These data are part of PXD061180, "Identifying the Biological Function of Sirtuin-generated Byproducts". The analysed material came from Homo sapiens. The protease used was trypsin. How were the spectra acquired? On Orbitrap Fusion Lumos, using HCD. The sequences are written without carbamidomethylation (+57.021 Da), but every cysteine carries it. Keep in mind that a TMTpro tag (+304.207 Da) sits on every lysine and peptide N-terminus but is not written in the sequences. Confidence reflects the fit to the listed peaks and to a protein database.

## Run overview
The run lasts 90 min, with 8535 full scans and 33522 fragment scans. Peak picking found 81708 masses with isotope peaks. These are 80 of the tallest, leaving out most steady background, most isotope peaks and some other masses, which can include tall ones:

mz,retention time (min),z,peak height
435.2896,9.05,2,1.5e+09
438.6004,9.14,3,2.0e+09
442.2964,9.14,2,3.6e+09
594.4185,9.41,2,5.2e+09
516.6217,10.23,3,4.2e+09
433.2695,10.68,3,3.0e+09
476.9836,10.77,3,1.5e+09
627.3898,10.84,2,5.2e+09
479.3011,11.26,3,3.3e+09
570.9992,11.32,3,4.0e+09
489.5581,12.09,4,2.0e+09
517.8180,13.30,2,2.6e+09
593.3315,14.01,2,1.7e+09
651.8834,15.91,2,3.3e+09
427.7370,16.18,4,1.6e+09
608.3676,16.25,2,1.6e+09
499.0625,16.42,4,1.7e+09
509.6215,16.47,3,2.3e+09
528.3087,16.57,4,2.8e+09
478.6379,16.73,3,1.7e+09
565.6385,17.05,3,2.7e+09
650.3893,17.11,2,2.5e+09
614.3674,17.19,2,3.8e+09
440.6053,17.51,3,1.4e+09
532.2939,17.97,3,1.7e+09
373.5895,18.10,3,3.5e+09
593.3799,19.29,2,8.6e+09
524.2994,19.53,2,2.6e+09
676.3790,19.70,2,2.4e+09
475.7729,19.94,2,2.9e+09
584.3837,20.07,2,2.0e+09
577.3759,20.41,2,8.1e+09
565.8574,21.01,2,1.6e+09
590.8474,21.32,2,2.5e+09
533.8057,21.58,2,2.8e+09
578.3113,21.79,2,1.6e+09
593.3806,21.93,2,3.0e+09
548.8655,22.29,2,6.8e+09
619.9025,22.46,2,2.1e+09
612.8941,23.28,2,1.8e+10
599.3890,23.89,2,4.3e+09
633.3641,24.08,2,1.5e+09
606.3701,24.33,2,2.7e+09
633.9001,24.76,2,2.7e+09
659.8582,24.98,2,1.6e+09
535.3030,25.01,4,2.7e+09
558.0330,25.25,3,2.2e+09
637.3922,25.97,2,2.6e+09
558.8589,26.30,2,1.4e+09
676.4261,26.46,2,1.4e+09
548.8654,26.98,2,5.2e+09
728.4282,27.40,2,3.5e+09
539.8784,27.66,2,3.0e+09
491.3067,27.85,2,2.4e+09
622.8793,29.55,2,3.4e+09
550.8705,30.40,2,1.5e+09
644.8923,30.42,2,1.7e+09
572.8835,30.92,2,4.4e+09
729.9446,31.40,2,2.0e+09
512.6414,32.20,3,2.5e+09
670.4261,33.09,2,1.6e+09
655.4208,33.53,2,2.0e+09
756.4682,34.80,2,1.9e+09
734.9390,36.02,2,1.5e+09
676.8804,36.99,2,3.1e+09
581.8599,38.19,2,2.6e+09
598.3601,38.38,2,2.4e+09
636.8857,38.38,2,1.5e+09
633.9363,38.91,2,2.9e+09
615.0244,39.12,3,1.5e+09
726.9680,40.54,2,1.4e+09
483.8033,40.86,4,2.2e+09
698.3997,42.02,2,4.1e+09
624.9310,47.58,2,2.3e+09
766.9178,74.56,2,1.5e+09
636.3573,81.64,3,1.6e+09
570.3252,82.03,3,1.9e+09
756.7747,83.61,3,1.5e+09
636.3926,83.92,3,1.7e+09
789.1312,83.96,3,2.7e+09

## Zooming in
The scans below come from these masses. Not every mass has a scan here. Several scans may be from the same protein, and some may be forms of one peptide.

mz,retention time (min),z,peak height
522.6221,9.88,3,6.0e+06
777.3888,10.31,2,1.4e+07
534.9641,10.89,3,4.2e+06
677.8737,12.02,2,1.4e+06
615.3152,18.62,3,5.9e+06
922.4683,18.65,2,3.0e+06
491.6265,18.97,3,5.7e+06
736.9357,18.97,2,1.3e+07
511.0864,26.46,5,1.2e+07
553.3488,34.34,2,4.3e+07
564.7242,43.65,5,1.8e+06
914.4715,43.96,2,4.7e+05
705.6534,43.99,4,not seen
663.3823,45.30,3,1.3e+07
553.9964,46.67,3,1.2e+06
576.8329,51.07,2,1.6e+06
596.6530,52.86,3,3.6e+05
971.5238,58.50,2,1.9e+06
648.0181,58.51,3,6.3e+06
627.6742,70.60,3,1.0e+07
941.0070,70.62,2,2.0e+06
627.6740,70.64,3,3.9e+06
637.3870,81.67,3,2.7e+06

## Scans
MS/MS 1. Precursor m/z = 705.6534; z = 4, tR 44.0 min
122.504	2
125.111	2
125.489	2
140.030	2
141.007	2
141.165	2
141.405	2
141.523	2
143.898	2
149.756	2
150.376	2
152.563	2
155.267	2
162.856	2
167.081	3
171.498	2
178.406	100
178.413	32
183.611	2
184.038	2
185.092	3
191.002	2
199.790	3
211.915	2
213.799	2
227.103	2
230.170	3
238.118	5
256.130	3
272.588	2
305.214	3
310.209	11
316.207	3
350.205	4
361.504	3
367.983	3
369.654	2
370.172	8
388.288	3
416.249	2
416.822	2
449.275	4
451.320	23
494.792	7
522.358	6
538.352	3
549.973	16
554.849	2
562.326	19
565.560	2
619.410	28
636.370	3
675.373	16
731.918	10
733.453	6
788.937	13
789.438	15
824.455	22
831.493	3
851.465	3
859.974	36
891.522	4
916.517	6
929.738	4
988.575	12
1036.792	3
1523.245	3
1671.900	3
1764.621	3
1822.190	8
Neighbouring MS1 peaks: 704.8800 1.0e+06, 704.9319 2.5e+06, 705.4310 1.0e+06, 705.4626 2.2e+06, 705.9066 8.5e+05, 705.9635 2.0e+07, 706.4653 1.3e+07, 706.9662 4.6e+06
Peaks accounted for: internal PS-H2O at 167.08, internal PS at 185.09, internal PE at 227.10, internal PSA-H2O at 238.12, internal PSA at 256.13, intact tag at 305.21, y3^2+ at 310.21, internal PSAN at 370.17, b2^2+ at 449.28, y1 at 451.32, y7^2+ at 494.79, y2 at 522.36, b4^2+ at 562.33, y3 at 619.41, b6^2+ at 675.37, b7^2+ at 731.92, y4 at 733.45, b8^2+ at 788.94, b8^2+ isotope at 789.44, b9^2+ at 824.46, b10-NH3^2+ at 851.47, b10^2+ at 859.97, y6 at 891.52, b11^2+ at 916.52, y7 at 988.58
Call: CKPEPELNAAIPSANPAK 0.99

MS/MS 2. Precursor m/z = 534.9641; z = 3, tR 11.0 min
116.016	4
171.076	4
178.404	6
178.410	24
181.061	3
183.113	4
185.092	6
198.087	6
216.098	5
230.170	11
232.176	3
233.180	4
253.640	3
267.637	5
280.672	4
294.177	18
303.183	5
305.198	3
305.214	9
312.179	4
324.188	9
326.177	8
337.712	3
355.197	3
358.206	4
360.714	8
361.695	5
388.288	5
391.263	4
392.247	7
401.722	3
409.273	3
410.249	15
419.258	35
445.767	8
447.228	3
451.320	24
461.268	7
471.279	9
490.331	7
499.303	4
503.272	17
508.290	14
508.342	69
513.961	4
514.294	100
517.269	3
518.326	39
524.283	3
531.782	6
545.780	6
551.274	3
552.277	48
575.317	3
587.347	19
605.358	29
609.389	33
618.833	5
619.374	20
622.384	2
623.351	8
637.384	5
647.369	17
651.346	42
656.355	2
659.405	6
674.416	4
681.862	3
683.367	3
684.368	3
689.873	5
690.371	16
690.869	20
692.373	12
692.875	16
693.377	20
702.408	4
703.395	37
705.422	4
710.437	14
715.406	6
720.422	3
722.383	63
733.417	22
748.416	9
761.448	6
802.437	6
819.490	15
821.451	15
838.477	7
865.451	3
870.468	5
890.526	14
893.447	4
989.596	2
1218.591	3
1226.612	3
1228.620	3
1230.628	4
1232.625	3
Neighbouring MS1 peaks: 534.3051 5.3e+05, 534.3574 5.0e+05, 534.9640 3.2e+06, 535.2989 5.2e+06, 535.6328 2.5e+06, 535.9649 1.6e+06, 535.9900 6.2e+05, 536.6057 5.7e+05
Peaks accounted for: y3^2+ at 305.20, intact tag at 305.21, a1 at 391.26, b1 at 419.26, y1 at 451.32, a2 at 490.33, y2 at 508.34, b2 at 518.33, b3-H2O at 587.35, b3 at 605.36, y3 at 609.39, a4 at 705.42, y4 at 710.44, b4-H2O at 715.41, b4 at 733.42, a5 at 865.45, y5 at 870.47, b5 at 893.45
Call: NVSQCTTGK 0.99

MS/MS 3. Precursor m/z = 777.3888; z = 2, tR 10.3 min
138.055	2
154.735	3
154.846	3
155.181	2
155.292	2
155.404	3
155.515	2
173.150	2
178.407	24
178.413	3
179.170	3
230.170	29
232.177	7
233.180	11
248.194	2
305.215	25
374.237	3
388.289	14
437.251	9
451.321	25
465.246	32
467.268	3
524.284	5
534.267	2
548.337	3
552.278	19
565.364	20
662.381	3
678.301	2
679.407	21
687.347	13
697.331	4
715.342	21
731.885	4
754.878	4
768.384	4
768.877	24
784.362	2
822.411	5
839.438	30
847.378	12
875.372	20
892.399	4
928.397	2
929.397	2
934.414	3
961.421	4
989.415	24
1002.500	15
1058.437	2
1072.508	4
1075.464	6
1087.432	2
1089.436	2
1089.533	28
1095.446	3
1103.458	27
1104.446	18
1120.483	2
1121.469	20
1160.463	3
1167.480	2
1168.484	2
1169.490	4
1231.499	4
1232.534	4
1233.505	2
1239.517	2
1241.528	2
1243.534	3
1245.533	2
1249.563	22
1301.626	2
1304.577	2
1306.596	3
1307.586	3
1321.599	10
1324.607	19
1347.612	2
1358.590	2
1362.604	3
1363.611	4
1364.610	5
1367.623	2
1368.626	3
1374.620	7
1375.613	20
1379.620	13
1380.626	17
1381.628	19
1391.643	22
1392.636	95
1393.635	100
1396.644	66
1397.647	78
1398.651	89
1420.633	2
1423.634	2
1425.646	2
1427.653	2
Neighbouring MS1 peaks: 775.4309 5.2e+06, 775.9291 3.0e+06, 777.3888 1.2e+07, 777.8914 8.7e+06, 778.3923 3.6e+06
Peaks accounted for: intact tag at 305.22, a1 at 437.25, y1 at 451.32, b1 at 465.25, a2 at 524.28, b2-H2O at 534.27, y2-NH3 at 548.34, b2 at 552.28, y2 at 565.36, y3-NH3 at 662.38, y3 at 679.41, a3 at 687.35, b3-H2O at 697.33, b3 at 715.34, precursor-H2O^2+ at 768.38, precursor-NH3^2+ at 768.88, y4-NH3 at 822.41, y4 at 839.44, a4 at 847.38, b4 at 875.37, a5 at 961.42, b5 at 989.42, y5 at 1002.50, y6-NH3 at 1072.51, a6 at 1075.46, y6 at 1089.53, b6 at 1103.46
Call: CSYCNNK 0.99

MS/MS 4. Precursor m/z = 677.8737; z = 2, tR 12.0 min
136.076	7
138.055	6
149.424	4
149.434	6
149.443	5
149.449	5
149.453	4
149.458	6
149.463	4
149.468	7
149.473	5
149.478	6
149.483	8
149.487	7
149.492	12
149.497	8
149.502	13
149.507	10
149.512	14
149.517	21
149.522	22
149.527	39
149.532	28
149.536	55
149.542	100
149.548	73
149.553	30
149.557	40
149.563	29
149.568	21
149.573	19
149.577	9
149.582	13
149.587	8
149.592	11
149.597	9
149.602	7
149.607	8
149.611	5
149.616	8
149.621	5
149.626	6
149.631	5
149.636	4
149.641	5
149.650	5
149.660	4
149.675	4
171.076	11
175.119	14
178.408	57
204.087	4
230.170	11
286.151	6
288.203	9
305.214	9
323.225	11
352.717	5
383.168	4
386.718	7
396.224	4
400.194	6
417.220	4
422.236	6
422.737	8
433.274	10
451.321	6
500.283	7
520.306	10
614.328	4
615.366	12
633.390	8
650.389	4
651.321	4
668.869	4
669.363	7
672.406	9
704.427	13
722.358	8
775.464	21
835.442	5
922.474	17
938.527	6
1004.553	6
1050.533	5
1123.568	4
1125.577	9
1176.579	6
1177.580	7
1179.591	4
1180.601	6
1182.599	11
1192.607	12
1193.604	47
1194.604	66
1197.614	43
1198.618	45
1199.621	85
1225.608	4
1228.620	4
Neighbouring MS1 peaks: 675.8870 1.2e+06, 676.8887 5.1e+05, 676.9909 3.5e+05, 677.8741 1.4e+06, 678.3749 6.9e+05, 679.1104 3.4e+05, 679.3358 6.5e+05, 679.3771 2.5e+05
Peaks accounted for: imm(Y) at 136.08, y1 at 175.12, y2-NH3 at 286.15, intact tag at 305.21, y3-NH3 at 400.19, y3 at 417.22, b1 at 433.27, b2 at 520.31, b3 at 633.39, y5 at 651.32, precursor-H2O^2+ at 668.87, precursor-NH3^2+ at 669.36, b4 at 704.43, y6 at 722.36, b5 at 775.46, y7 at 835.44, y8 at 922.47, b6 at 938.53
Call: QSLAAYNQR 0.90

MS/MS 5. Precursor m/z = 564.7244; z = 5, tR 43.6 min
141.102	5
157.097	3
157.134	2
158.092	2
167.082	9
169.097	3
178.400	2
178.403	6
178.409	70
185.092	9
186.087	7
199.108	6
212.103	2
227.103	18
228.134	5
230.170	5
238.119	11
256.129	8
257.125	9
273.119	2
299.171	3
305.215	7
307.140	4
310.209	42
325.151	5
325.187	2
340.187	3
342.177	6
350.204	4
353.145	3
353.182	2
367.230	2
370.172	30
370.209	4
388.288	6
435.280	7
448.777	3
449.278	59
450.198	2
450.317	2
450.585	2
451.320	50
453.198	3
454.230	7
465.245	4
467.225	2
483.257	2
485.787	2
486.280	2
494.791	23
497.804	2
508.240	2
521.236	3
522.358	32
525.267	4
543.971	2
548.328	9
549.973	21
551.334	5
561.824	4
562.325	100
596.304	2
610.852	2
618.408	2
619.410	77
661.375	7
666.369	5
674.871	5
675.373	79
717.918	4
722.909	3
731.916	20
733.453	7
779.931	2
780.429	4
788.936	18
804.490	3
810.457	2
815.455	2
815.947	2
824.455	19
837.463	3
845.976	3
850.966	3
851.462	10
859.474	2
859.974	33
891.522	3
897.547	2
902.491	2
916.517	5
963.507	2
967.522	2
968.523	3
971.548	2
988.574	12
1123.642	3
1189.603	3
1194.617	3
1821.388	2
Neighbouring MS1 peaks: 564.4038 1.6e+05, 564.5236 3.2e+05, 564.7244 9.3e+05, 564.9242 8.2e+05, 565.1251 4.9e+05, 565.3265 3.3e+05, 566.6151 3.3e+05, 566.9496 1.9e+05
Same neutral mass as scan 1, at another charge and at about the same time. The peaks in common include that scan's y1, y2, y3, y3^2+, y4, y6, y7 and y7^2+.
Peaks accounted for: internal PA-CO at 141.10, internal PS-CO at 157.10, internal NA-CO at 158.09, internal PS-H2O at 167.08, internal PA at 169.10, internal PS at 185.09, internal NA at 186.09, internal PE-CO at 199.11, internal NP at 212.10, internal PE at 227.10, internal LN at 228.13, internal PSA-H2O at 238.12, internal PSA at 256.13, internal NAA at 257.13, internal SAN at 273.12, internal LNA at 299.17, intact tag at 305.22, y3^2+ at 310.21, internal PEL at 340.19, y4^2+ at 367.23, internal PSAN at 370.17, internal LNAA at 370.21, b2^2+ at 449.28, y1 at 451.32, internal PEPE at 453.20, internal PELN at 454.23, b1 at 465.25, internal PSANP at 467.23, y7-H2O^2+ at 485.79, y7-NH3^2+ at 486.28, y7^2+ at 494.79, b3^2+ at 497.80, y2 at 522.36, internal PELNA at 525.27, y8^2+ at 551.33, b4^2+ at 562.33, internal PELNAA at 596.30, b5^2+ at 610.85, y3 at 619.41, b6-H2O^2+ at 666.37, b6^2+ at 675.37, b7-H2O^2+ at 722.91, b7^2+ at 731.92, y4 at 733.45, b8-H2O^2+ at 779.93, b8-NH3^2+ at 780.43, b8^2+ at 788.94, y5 at 804.49, b9-H2O^2+ at 815.46, b9-NH3^2+ at 815.95, b9^2+ at 824.46, b10-H2O^2+ at 850.97, b10-NH3^2+ at 851.46, b10^2+ at 859.97, y6 at 891.52, b2 at 897.55, b11^2+ at 916.52, y7-NH3 at 971.55, y7 at 988.57, b4 at 1123.64
Call: CKPEPELNAAIPSANPAK 0.99

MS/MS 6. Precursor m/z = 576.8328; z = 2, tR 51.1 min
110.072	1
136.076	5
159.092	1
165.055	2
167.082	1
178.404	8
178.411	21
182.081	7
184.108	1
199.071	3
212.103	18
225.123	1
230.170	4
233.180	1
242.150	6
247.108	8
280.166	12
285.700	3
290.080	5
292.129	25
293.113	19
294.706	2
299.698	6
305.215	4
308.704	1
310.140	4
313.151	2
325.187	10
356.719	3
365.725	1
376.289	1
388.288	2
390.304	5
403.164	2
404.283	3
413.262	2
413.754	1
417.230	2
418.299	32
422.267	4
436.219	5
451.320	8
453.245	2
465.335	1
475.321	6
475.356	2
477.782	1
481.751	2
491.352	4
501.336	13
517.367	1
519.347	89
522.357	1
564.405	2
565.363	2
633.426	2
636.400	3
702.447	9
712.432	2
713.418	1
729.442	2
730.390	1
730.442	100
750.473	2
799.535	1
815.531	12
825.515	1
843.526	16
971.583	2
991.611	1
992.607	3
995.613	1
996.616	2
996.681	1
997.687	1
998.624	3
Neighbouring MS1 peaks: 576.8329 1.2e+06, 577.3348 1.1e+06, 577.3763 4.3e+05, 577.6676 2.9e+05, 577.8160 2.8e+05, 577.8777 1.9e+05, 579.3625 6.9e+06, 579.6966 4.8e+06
Peaks accounted for: imm(Y) at 136.08, y1 at 182.08, internal PN-CO at 184.11, internal PN at 212.10, internal LQ at 242.15, y2-H2O at 292.13, y2-NH3 at 293.11, intact tag at 305.22, y2 at 310.14, internal TPN at 313.15, internal PNL at 325.19, a1 at 390.30, b1 at 418.30, internal PNLQ at 453.25, a2 at 491.35, b2-H2O at 501.34, b2 at 519.35, a4 at 702.45, b4-H2O at 712.43, b4-NH3 at 713.42, b4 at 730.44, a5 at 815.53, b5-H2O at 825.52, b5 at 843.53, b6 at 971.58
Call: LTPNLQY 0.98

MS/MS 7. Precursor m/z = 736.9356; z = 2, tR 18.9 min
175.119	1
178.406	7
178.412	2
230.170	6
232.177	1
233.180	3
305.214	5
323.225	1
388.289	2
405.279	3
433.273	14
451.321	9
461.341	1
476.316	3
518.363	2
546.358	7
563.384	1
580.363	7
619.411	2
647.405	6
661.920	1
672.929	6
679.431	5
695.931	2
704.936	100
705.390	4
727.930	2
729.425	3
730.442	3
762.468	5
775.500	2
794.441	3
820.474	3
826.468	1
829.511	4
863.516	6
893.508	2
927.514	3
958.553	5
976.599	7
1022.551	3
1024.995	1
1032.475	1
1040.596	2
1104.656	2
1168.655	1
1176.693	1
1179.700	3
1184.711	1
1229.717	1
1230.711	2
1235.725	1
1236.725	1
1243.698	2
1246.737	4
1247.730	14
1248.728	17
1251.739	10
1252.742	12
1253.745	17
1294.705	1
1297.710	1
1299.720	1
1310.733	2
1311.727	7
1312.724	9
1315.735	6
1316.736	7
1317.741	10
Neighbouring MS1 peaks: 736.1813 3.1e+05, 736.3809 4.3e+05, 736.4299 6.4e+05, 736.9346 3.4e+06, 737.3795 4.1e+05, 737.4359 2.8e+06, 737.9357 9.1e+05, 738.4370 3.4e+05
Peaks accounted for: intact tag at 305.21, a1 at 405.28, b1 at 433.27, y1 at 451.32, a2 at 518.36, b2 at 546.36, y2 at 580.36, a3 at 619.41, b3 at 647.41, y3 at 679.43, precursor-CH4SO^2+ at 704.94, precursor-H2O^2+ at 727.93, b4-CH4SO at 730.44, y4-CH4SO at 762.47, b4 at 794.44, y4 at 826.47, b5-CH4SO at 829.51, y5-CH4SO at 863.52, b5 at 893.51, y5 at 927.51, b6-CH4SO at 958.55, y6-CH4SO at 976.60, b6 at 1022.55, y6 at 1040.60
Call: QLTM(ox)VEK 0.99

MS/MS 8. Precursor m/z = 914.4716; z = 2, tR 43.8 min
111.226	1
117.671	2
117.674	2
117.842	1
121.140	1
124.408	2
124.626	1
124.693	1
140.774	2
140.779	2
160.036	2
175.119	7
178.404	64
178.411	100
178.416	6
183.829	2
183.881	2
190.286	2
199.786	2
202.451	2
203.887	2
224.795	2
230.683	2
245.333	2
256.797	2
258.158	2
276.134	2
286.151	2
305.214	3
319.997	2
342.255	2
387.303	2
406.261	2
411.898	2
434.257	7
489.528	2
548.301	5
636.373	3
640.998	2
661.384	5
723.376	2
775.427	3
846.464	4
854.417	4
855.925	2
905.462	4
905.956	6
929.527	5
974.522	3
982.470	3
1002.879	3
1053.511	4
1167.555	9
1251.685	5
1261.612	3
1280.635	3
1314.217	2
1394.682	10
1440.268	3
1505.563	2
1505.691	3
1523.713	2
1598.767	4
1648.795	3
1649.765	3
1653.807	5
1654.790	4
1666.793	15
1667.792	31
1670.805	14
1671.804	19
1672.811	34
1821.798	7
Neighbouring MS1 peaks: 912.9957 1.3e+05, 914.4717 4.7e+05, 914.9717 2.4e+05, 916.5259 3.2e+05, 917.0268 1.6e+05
Peaks accounted for: y1 at 175.12, y2-NH3 at 286.15, intact tag at 305.21, a1 at 406.26, b1 at 434.26, b2 at 548.30, b3 at 661.38, y6 at 723.38, b4 at 775.43, b5 at 846.46, y7 at 854.42, precursor-H2O^2+ at 905.46, precursor-NH3^2+ at 905.96, b6 at 974.52, y8 at 982.47, y9 at 1053.51, y10 at 1167.56, b9-H2O at 1261.61, y11 at 1280.64, y12 at 1394.68, b12 at 1653.81
Call: ENLNAQMSSVFQR 0.99

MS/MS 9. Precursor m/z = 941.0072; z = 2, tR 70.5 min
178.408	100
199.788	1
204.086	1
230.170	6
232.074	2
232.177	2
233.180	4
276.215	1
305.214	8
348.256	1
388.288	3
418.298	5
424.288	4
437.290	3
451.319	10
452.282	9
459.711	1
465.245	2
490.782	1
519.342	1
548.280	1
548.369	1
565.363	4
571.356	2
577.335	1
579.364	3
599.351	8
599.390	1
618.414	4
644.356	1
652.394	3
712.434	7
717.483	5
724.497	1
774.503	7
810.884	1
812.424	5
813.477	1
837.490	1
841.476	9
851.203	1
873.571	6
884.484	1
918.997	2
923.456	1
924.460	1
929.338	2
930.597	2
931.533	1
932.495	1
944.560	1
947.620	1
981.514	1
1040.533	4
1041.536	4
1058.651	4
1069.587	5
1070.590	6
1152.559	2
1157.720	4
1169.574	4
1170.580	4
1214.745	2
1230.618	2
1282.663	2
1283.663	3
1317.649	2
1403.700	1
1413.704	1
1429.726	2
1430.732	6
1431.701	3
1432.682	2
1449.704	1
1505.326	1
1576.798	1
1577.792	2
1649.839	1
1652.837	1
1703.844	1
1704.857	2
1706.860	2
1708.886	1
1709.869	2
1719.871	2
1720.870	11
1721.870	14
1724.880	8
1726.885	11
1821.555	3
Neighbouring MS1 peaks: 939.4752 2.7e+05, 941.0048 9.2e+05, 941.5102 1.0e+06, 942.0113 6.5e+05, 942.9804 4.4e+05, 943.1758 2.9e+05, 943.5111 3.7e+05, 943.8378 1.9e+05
Peaks accounted for: intact tag at 305.21, a1 at 424.29, y1 at 451.32, b1 at 452.28, y2 at 565.36, a2 at 571.36, b2 at 599.35, y3 at 652.39, b3 at 712.43, y4 at 812.42, a4 at 813.48, b4 at 841.48, y5-H2O at 923.46, y5-H2O isotope at 924.46, precursor-NH3^2+ at 932.50, y6 at 1040.53, y6 isotope at 1041.54, b6 at 1069.59, b6 isotope at 1070.59, y7-NH3 at 1152.56, y7 at 1169.57, y7 isotope at 1170.58, y8 at 1282.66, y9 at 1429.73
Call: FFIEVECSNK 0.99

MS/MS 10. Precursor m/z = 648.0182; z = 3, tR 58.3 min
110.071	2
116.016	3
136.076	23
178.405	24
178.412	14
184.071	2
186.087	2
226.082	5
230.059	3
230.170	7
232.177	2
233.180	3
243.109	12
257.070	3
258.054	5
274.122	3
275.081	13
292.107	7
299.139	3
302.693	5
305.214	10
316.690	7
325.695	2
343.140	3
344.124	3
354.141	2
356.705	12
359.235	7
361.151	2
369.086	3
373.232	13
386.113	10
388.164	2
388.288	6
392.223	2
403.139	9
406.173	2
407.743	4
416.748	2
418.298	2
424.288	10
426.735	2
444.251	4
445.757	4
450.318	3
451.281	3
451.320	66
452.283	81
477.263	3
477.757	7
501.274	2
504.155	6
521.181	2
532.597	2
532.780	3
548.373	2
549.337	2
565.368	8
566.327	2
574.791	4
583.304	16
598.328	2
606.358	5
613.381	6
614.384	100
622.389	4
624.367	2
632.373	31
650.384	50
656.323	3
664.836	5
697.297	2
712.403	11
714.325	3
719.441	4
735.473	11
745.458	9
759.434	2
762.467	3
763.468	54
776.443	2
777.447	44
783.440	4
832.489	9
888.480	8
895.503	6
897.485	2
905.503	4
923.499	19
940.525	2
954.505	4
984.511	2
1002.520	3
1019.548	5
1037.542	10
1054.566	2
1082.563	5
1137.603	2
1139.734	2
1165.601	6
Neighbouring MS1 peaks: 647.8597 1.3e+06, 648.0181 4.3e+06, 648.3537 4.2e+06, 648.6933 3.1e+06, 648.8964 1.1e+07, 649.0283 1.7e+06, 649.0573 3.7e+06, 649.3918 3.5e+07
Peaks accounted for: imm(Y) at 136.08, internal NQ at 243.11, internal LC at 274.12, internal CN at 275.08, intact tag at 305.21, internal LCN at 388.16, internal CNQ at 403.14, internal NQY at 406.17, a1 at 424.29, y1 at 451.32, b1 at 452.28, b2 at 549.34, y2 at 614.38, a3 at 622.39, b3-H2O at 632.37, b3 at 650.38, internal PTLCNQ at 714.33, a4 at 735.47, b4-H2O at 745.46, y3-H2O at 759.43, b4 at 763.47, y3 at 777.45, y4-NH3 at 888.48, a5 at 895.50, y4 at 905.50, b5 at 923.50, y5-NH3 at 1002.52, y5 at 1019.55, b6 at 1037.54, a7 at 1137.60, b7 at 1165.60
Call: FPTLCNQYYK 0.99

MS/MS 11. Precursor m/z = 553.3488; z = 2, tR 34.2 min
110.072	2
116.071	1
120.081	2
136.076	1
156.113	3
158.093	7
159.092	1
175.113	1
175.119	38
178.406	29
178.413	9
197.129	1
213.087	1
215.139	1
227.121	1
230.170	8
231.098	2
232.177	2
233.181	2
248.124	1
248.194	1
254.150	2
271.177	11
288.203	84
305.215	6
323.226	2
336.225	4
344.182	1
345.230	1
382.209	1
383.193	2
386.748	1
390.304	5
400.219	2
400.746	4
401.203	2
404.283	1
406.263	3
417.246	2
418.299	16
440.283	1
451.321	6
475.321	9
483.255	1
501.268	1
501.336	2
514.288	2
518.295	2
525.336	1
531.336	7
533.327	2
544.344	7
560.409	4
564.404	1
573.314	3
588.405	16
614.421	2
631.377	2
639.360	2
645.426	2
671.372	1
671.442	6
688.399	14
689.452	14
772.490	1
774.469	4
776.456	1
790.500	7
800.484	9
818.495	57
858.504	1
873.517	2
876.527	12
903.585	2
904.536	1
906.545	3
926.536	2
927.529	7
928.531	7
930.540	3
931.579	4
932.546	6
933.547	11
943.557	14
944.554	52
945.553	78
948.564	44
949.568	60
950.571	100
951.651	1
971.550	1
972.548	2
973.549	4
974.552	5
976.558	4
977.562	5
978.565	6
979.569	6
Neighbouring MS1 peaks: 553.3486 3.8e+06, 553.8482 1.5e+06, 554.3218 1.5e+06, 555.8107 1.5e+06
Peaks accounted for: y1-NH3 at 158.09, y1 at 175.12, y2-NH3 at 271.18, y2 at 288.20, intact tag at 305.22, internal LTE at 344.18, a1 at 390.30, y3-NH3 at 400.22, internal GLTE at 401.20, y3 at 417.25, b1 at 418.30, b2 at 475.32, y4-NH3 at 501.27, y4 at 518.30, precursor-H2O^2+ at 544.34, a3 at 560.41, b3 at 588.41, y5 at 631.38, y6-NH3 at 671.37, b4-H2O at 671.44, y6 at 688.40, b4 at 689.45, a5 at 790.50, b5-H2O at 800.48, b5 at 818.50, a6 at 903.59, b6 at 931.58
Call: LGLTEIR 0.98

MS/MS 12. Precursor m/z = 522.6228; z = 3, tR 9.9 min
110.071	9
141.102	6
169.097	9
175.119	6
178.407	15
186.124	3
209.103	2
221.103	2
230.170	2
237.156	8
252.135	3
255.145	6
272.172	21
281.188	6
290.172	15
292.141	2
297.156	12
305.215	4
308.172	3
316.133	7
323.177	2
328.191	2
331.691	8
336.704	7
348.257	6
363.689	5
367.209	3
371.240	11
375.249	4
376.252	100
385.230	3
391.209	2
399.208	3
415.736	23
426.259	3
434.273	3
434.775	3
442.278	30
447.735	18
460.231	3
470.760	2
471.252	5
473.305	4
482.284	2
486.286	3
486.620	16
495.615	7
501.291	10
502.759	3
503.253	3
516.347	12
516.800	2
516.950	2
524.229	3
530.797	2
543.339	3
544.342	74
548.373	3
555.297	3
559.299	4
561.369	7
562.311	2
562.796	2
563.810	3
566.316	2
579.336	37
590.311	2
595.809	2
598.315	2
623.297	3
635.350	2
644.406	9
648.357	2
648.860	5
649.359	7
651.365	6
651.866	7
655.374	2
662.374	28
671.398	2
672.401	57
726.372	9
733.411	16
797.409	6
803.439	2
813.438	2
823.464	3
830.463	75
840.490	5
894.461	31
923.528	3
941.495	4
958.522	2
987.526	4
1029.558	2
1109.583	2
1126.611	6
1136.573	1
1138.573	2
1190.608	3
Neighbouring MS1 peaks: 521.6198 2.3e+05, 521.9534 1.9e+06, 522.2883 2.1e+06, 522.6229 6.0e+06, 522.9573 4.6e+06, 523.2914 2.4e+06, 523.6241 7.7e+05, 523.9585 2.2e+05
Peaks accounted for: imm(H) at 110.07, internal PA-CO at 141.10, internal PA at 169.10, y1 at 175.12, y3^2+ at 186.12, internal HA at 209.10, y2-NH3 at 255.15, y2 at 272.17, y5^2+ at 290.17, internal PAQ at 297.16, intact tag at 305.22, internal HAV at 308.17, internal PAM(ox) at 316.13, y6-CH4SO^2+ at 331.69, a1 at 348.26, y6^2+ at 363.69, y7-CH4SO^2+ at 367.21, y3 at 371.24, b1 at 376.25, y7^2+ at 399.21, y8-CH4SO^2+ at 415.74, y4 at 442.28, y8^2+ at 447.74, b2 at 473.31, precursor-CH4SO^3+ at 501.29, y9-NH3^2+ at 503.25, a3 at 516.35, precursor-NH3^3+ at 516.95, internal PAM(ox)HA at 524.23, b3 at 544.34, y5-NH3 at 562.31, b8^2+ at 562.80, y11-CH4SO^2+ at 563.81, y5 at 579.34, y11^2+ at 595.81, b9^2+ at 598.32, internal PAM(ox)HAV at 623.30, a4 at 644.41, b4-NH3 at 655.37, y6-CH4SO at 662.37, b4 at 672.40, y6 at 726.37, y7-CH4SO at 733.41, y7 at 797.41, b6-NH3 at 823.46, y8-CH4SO at 830.46, b6 at 840.49, y8 at 894.46, b7-CH4SO at 923.53, y9-CH4SO at 958.52, b7 at 987.53, y10-CH4SO at 1029.56, y11-CH4SO at 1126.61, y11 at 1190.61
Call: APAQPAM(ox)HAVPR 0.99

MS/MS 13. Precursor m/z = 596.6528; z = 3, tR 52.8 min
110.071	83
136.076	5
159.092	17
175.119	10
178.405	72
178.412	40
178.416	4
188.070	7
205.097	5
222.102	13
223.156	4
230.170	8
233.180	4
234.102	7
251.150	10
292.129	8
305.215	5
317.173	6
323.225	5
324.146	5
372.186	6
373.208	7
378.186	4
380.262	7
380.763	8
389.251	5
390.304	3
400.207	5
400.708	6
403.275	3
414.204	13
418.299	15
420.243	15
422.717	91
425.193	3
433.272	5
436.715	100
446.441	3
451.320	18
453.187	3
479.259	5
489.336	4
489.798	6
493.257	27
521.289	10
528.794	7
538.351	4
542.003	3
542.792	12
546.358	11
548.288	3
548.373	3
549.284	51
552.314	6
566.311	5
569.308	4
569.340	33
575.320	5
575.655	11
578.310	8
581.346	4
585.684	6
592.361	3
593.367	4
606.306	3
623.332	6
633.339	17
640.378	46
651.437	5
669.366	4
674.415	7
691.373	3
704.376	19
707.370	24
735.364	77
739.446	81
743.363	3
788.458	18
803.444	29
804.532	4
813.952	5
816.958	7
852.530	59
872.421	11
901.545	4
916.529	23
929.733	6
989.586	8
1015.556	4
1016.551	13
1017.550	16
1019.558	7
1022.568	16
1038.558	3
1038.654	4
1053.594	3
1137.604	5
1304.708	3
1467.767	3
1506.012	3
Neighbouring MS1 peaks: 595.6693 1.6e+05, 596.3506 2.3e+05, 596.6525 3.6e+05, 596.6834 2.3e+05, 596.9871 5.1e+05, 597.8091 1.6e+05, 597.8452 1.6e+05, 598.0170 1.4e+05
Peaks accounted for: imm(H) at 110.07, imm(W) at 159.09, y1 at 175.12, intact tag at 305.22, y5^2+ at 317.17, y3 at 389.25, b1 at 420.24, b4^2+ at 436.72, internal EWH at 453.19, b5^2+ at 493.26, a2 at 521.29, b6^2+ at 542.79, b2 at 549.28, b7-H2O^2+ at 569.31, y5-CH4SO at 569.34, precursor-CH4SO^3+ at 575.32, b7^2+ at 578.31, y5 at 633.34, y6-CH4SO at 640.38, y6 at 704.38, a3 at 707.37, b3 at 735.36, y7-CH4SO at 739.45, y7 at 803.44, y8-CH4SO at 852.53, b4 at 872.42, y8 at 916.53, y9-CH4SO at 989.59, y9 at 1053.59, b7-H2O at 1137.60, y11-CH4SO at 1304.71
Call: DEWHLVAPM(ox)LTR 0.99

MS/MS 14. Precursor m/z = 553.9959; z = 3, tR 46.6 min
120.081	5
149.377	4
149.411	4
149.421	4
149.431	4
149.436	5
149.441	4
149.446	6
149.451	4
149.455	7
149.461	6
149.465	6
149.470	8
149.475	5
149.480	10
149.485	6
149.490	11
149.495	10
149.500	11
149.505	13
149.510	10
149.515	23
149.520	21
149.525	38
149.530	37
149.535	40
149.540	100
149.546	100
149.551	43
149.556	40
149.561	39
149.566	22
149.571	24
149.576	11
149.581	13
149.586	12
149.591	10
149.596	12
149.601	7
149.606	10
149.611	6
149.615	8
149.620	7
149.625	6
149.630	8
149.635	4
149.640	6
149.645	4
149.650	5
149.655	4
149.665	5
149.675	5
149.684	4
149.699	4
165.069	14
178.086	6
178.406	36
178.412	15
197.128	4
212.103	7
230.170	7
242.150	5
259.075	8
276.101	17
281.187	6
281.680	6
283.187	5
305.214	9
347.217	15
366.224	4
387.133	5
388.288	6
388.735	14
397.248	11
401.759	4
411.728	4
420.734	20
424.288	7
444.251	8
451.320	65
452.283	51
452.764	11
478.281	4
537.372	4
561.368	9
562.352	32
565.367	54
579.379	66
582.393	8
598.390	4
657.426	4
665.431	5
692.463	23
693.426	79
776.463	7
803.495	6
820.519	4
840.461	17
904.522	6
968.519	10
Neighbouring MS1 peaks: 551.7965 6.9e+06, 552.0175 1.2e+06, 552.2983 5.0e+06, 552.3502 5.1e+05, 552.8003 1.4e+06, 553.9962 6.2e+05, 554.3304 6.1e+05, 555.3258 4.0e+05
Peaks accounted for: imm(F) at 120.08, y2-NH3^2+ at 281.68, intact tag at 305.21, a1 at 424.29, y1 at 451.32, b1 at 452.28, a2 at 537.37, y2-H2O at 561.37, y2-NH3 at 562.35, b2 at 565.37, y2 at 579.38, a3 at 665.43, y3 at 692.46, b3 at 693.43, b4-CH4SO at 776.46, y4-NH3 at 803.50, y4 at 820.52, b4 at 840.46, b5-CH4SO at 904.52, b5 at 968.52
Call: FLQM(ox)QLQK 0.99

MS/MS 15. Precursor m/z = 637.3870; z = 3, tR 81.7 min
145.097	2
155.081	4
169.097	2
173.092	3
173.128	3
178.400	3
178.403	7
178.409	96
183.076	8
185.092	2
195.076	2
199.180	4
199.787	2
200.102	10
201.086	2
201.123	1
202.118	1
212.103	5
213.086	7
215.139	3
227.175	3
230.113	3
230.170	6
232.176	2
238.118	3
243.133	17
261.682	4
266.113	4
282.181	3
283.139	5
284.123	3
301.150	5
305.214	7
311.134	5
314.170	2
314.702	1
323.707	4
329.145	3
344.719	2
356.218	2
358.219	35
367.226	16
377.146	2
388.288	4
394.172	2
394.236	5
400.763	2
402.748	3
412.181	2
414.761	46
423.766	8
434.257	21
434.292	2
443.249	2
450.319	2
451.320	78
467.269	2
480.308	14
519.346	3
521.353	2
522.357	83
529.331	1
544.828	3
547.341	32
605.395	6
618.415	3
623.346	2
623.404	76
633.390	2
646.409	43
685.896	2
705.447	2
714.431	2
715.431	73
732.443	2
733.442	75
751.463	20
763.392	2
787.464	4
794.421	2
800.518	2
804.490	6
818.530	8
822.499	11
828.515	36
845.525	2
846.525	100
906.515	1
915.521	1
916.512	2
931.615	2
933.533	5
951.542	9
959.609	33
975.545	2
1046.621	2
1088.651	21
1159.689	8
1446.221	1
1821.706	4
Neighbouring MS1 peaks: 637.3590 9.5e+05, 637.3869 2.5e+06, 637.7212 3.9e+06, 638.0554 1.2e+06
Peaks accounted for: internal TA-CO at 145.10, internal TA-H2O at 155.08, internal TA at 173.09, internal SL-CO at 173.13, internal EA-H2O at 183.08, internal LI-CO at 199.18, internal AQ at 200.10, internal EA at 201.09, internal SL at 201.12, internal QT-CO at 202.12, internal QT-H2O at 212.10, internal IE-CO at 215.14, internal LI at 227.18, internal QT at 230.11, internal IE at 243.13, y2^2+ at 261.68, internal AQT-H2O at 283.14, internal AQT at 301.15, intact tag at 305.21, internal EAQ-H2O at 311.13, internal IEA at 314.17, internal EAQ at 329.15, internal LIE at 356.22, y4-H2O^2+ at 367.23, y5-H2O^2+ at 402.75, b1 at 434.26, y1-NH3 at 434.29, internal SLIE at 443.25, y1 at 451.32, y6-H2O^2+ at 467.27, a2 at 519.35, y2 at 522.36, b2-H2O at 529.33, b2 at 547.34, y3-H2O at 605.40, a3 at 618.42, y3 at 623.40, b3 at 646.41, a4 at 705.45, b4-H2O at 715.43, b4 at 733.44, y4 at 751.46, y5-H2O at 804.49, a5 at 818.53, y5 at 822.50, b5-H2O at 828.52, b5 at 846.53, a6 at 931.62, y6-H2O at 933.53, y6 at 951.54, b6 at 959.61, y7-H2O at 1046.62, b7 at 1088.65, b8 at 1159.69
Call: EIVSLIEAQTAK 0.99

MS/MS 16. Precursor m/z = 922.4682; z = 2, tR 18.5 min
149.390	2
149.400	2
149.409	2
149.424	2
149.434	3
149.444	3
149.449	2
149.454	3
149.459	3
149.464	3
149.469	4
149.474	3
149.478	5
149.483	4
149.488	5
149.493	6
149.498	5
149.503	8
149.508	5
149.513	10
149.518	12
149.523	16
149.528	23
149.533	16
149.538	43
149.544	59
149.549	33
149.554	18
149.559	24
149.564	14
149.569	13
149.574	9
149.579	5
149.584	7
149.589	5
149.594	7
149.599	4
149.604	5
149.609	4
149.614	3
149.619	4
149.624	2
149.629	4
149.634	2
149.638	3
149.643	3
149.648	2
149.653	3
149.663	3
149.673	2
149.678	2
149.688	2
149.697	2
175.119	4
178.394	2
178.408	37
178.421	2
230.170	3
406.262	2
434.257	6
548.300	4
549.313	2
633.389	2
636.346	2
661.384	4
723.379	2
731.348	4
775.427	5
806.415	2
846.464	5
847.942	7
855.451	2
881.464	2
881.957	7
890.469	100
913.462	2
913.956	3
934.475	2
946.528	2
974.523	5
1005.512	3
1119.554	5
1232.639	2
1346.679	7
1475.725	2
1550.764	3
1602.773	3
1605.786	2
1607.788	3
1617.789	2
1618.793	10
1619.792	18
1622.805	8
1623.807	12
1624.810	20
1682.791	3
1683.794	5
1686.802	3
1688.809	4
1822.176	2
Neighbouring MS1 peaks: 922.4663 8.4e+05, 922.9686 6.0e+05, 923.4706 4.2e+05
Compared with scan 8, the neutral mass is about 15.99 Da heavier. Shared peaks include that scan's b1, b2, b3, b4, b5, b6, y1 and y6.
Peaks accounted for: y1 at 175.12, a1 at 406.26, b1 at 434.26, b2 at 548.30, y4 at 549.31, a3 at 633.39, y5 at 636.35, b3 at 661.38, y6 at 723.38, b4 at 775.43, y7-CH4SO at 806.42, b5 at 846.46, precursor-CH4SO^2+ at 890.47, precursor-H2O^2+ at 913.46, precursor-NH3^2+ at 913.96, y8-CH4SO at 934.48, a6 at 946.53, b6 at 974.52, y9-CH4SO at 1005.51, y10-CH4SO at 1119.55, y11-CH4SO at 1232.64, y12-CH4SO at 1346.68
Call: ENLNAQM(ox)SSVFQR 0.90

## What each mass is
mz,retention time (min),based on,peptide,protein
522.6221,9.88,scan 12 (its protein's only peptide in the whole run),APAQPAM(ox)HAVPR,FBXL18 (rests on one peptide)
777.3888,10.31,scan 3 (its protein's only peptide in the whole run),CSYCNNK,LIMA1 (rests on one peptide)
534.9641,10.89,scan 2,NVSQCTTGK,SSRP1
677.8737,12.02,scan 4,QSLAAYNQR,PDCD6IP
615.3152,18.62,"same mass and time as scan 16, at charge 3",ENLNAQM(ox)SSVFQR,XPO4
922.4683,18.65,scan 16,ENLNAQM(ox)SSVFQR,XPO4
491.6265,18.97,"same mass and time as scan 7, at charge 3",QLTM(ox)VEK,CHM
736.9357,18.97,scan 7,QLTM(ox)VEK,CHM
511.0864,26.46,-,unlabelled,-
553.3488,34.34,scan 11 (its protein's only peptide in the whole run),LGLTEIR,PRPF31 (rests on one peptide)
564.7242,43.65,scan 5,CKPEPELNAAIPSANPAK,PDCD6IP
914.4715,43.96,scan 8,ENLNAQMSSVFQR,XPO4
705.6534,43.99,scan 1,CKPEPELNAAIPSANPAK,PDCD6IP
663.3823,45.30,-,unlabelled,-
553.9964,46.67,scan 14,FLQM(ox)QLQK,KEAP1
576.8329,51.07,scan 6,LTPNLQY,CHM
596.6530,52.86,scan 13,DEWHLVAPM(ox)LTR,KEAP1
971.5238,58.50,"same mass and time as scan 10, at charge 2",FPTLCNQYYK,XPO4
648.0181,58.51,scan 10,FPTLCNQYYK,XPO4
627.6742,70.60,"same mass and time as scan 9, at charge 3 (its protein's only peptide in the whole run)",FFIEVECSNK,CNDP2 (rests on one peptide)
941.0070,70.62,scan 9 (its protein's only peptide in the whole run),FFIEVECSNK,CNDP2 (rests on one peptide)
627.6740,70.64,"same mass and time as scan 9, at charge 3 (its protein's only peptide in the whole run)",FFIEVECSNK,CNDP2 (rests on one peptide)
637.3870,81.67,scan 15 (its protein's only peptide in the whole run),EIVSLIEAQTAK,PCF11 (rests on one peptide)

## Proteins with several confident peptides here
- Scans 1, 4 and 5: 2 peptides of Programmed cell death 6-interacting protein (PDCD6IP, Q8WUM4). These scans cover residues 365-373 and 524-541 of its 868 residues.
- Scans 6 and 7: 2 peptides of Rab proteins geranylgeranyltransferase component A 1 (CHM, P24386). These scans cover residues 286-292 and 329-335 of its 653 residues.
- Scans 8, 10 and 16: 2 peptides of Exportin-4 (XPO4, Q9C0E2). These scans cover residues 213-225 and 973-982 of its 1151 residues.
- Scans 13 and 14: 2 peptides of Kelch-like ECH-associated protein 1 (KEAP1, Q14145). These scans cover residues 280-287 and 448-459 of its 624 residues.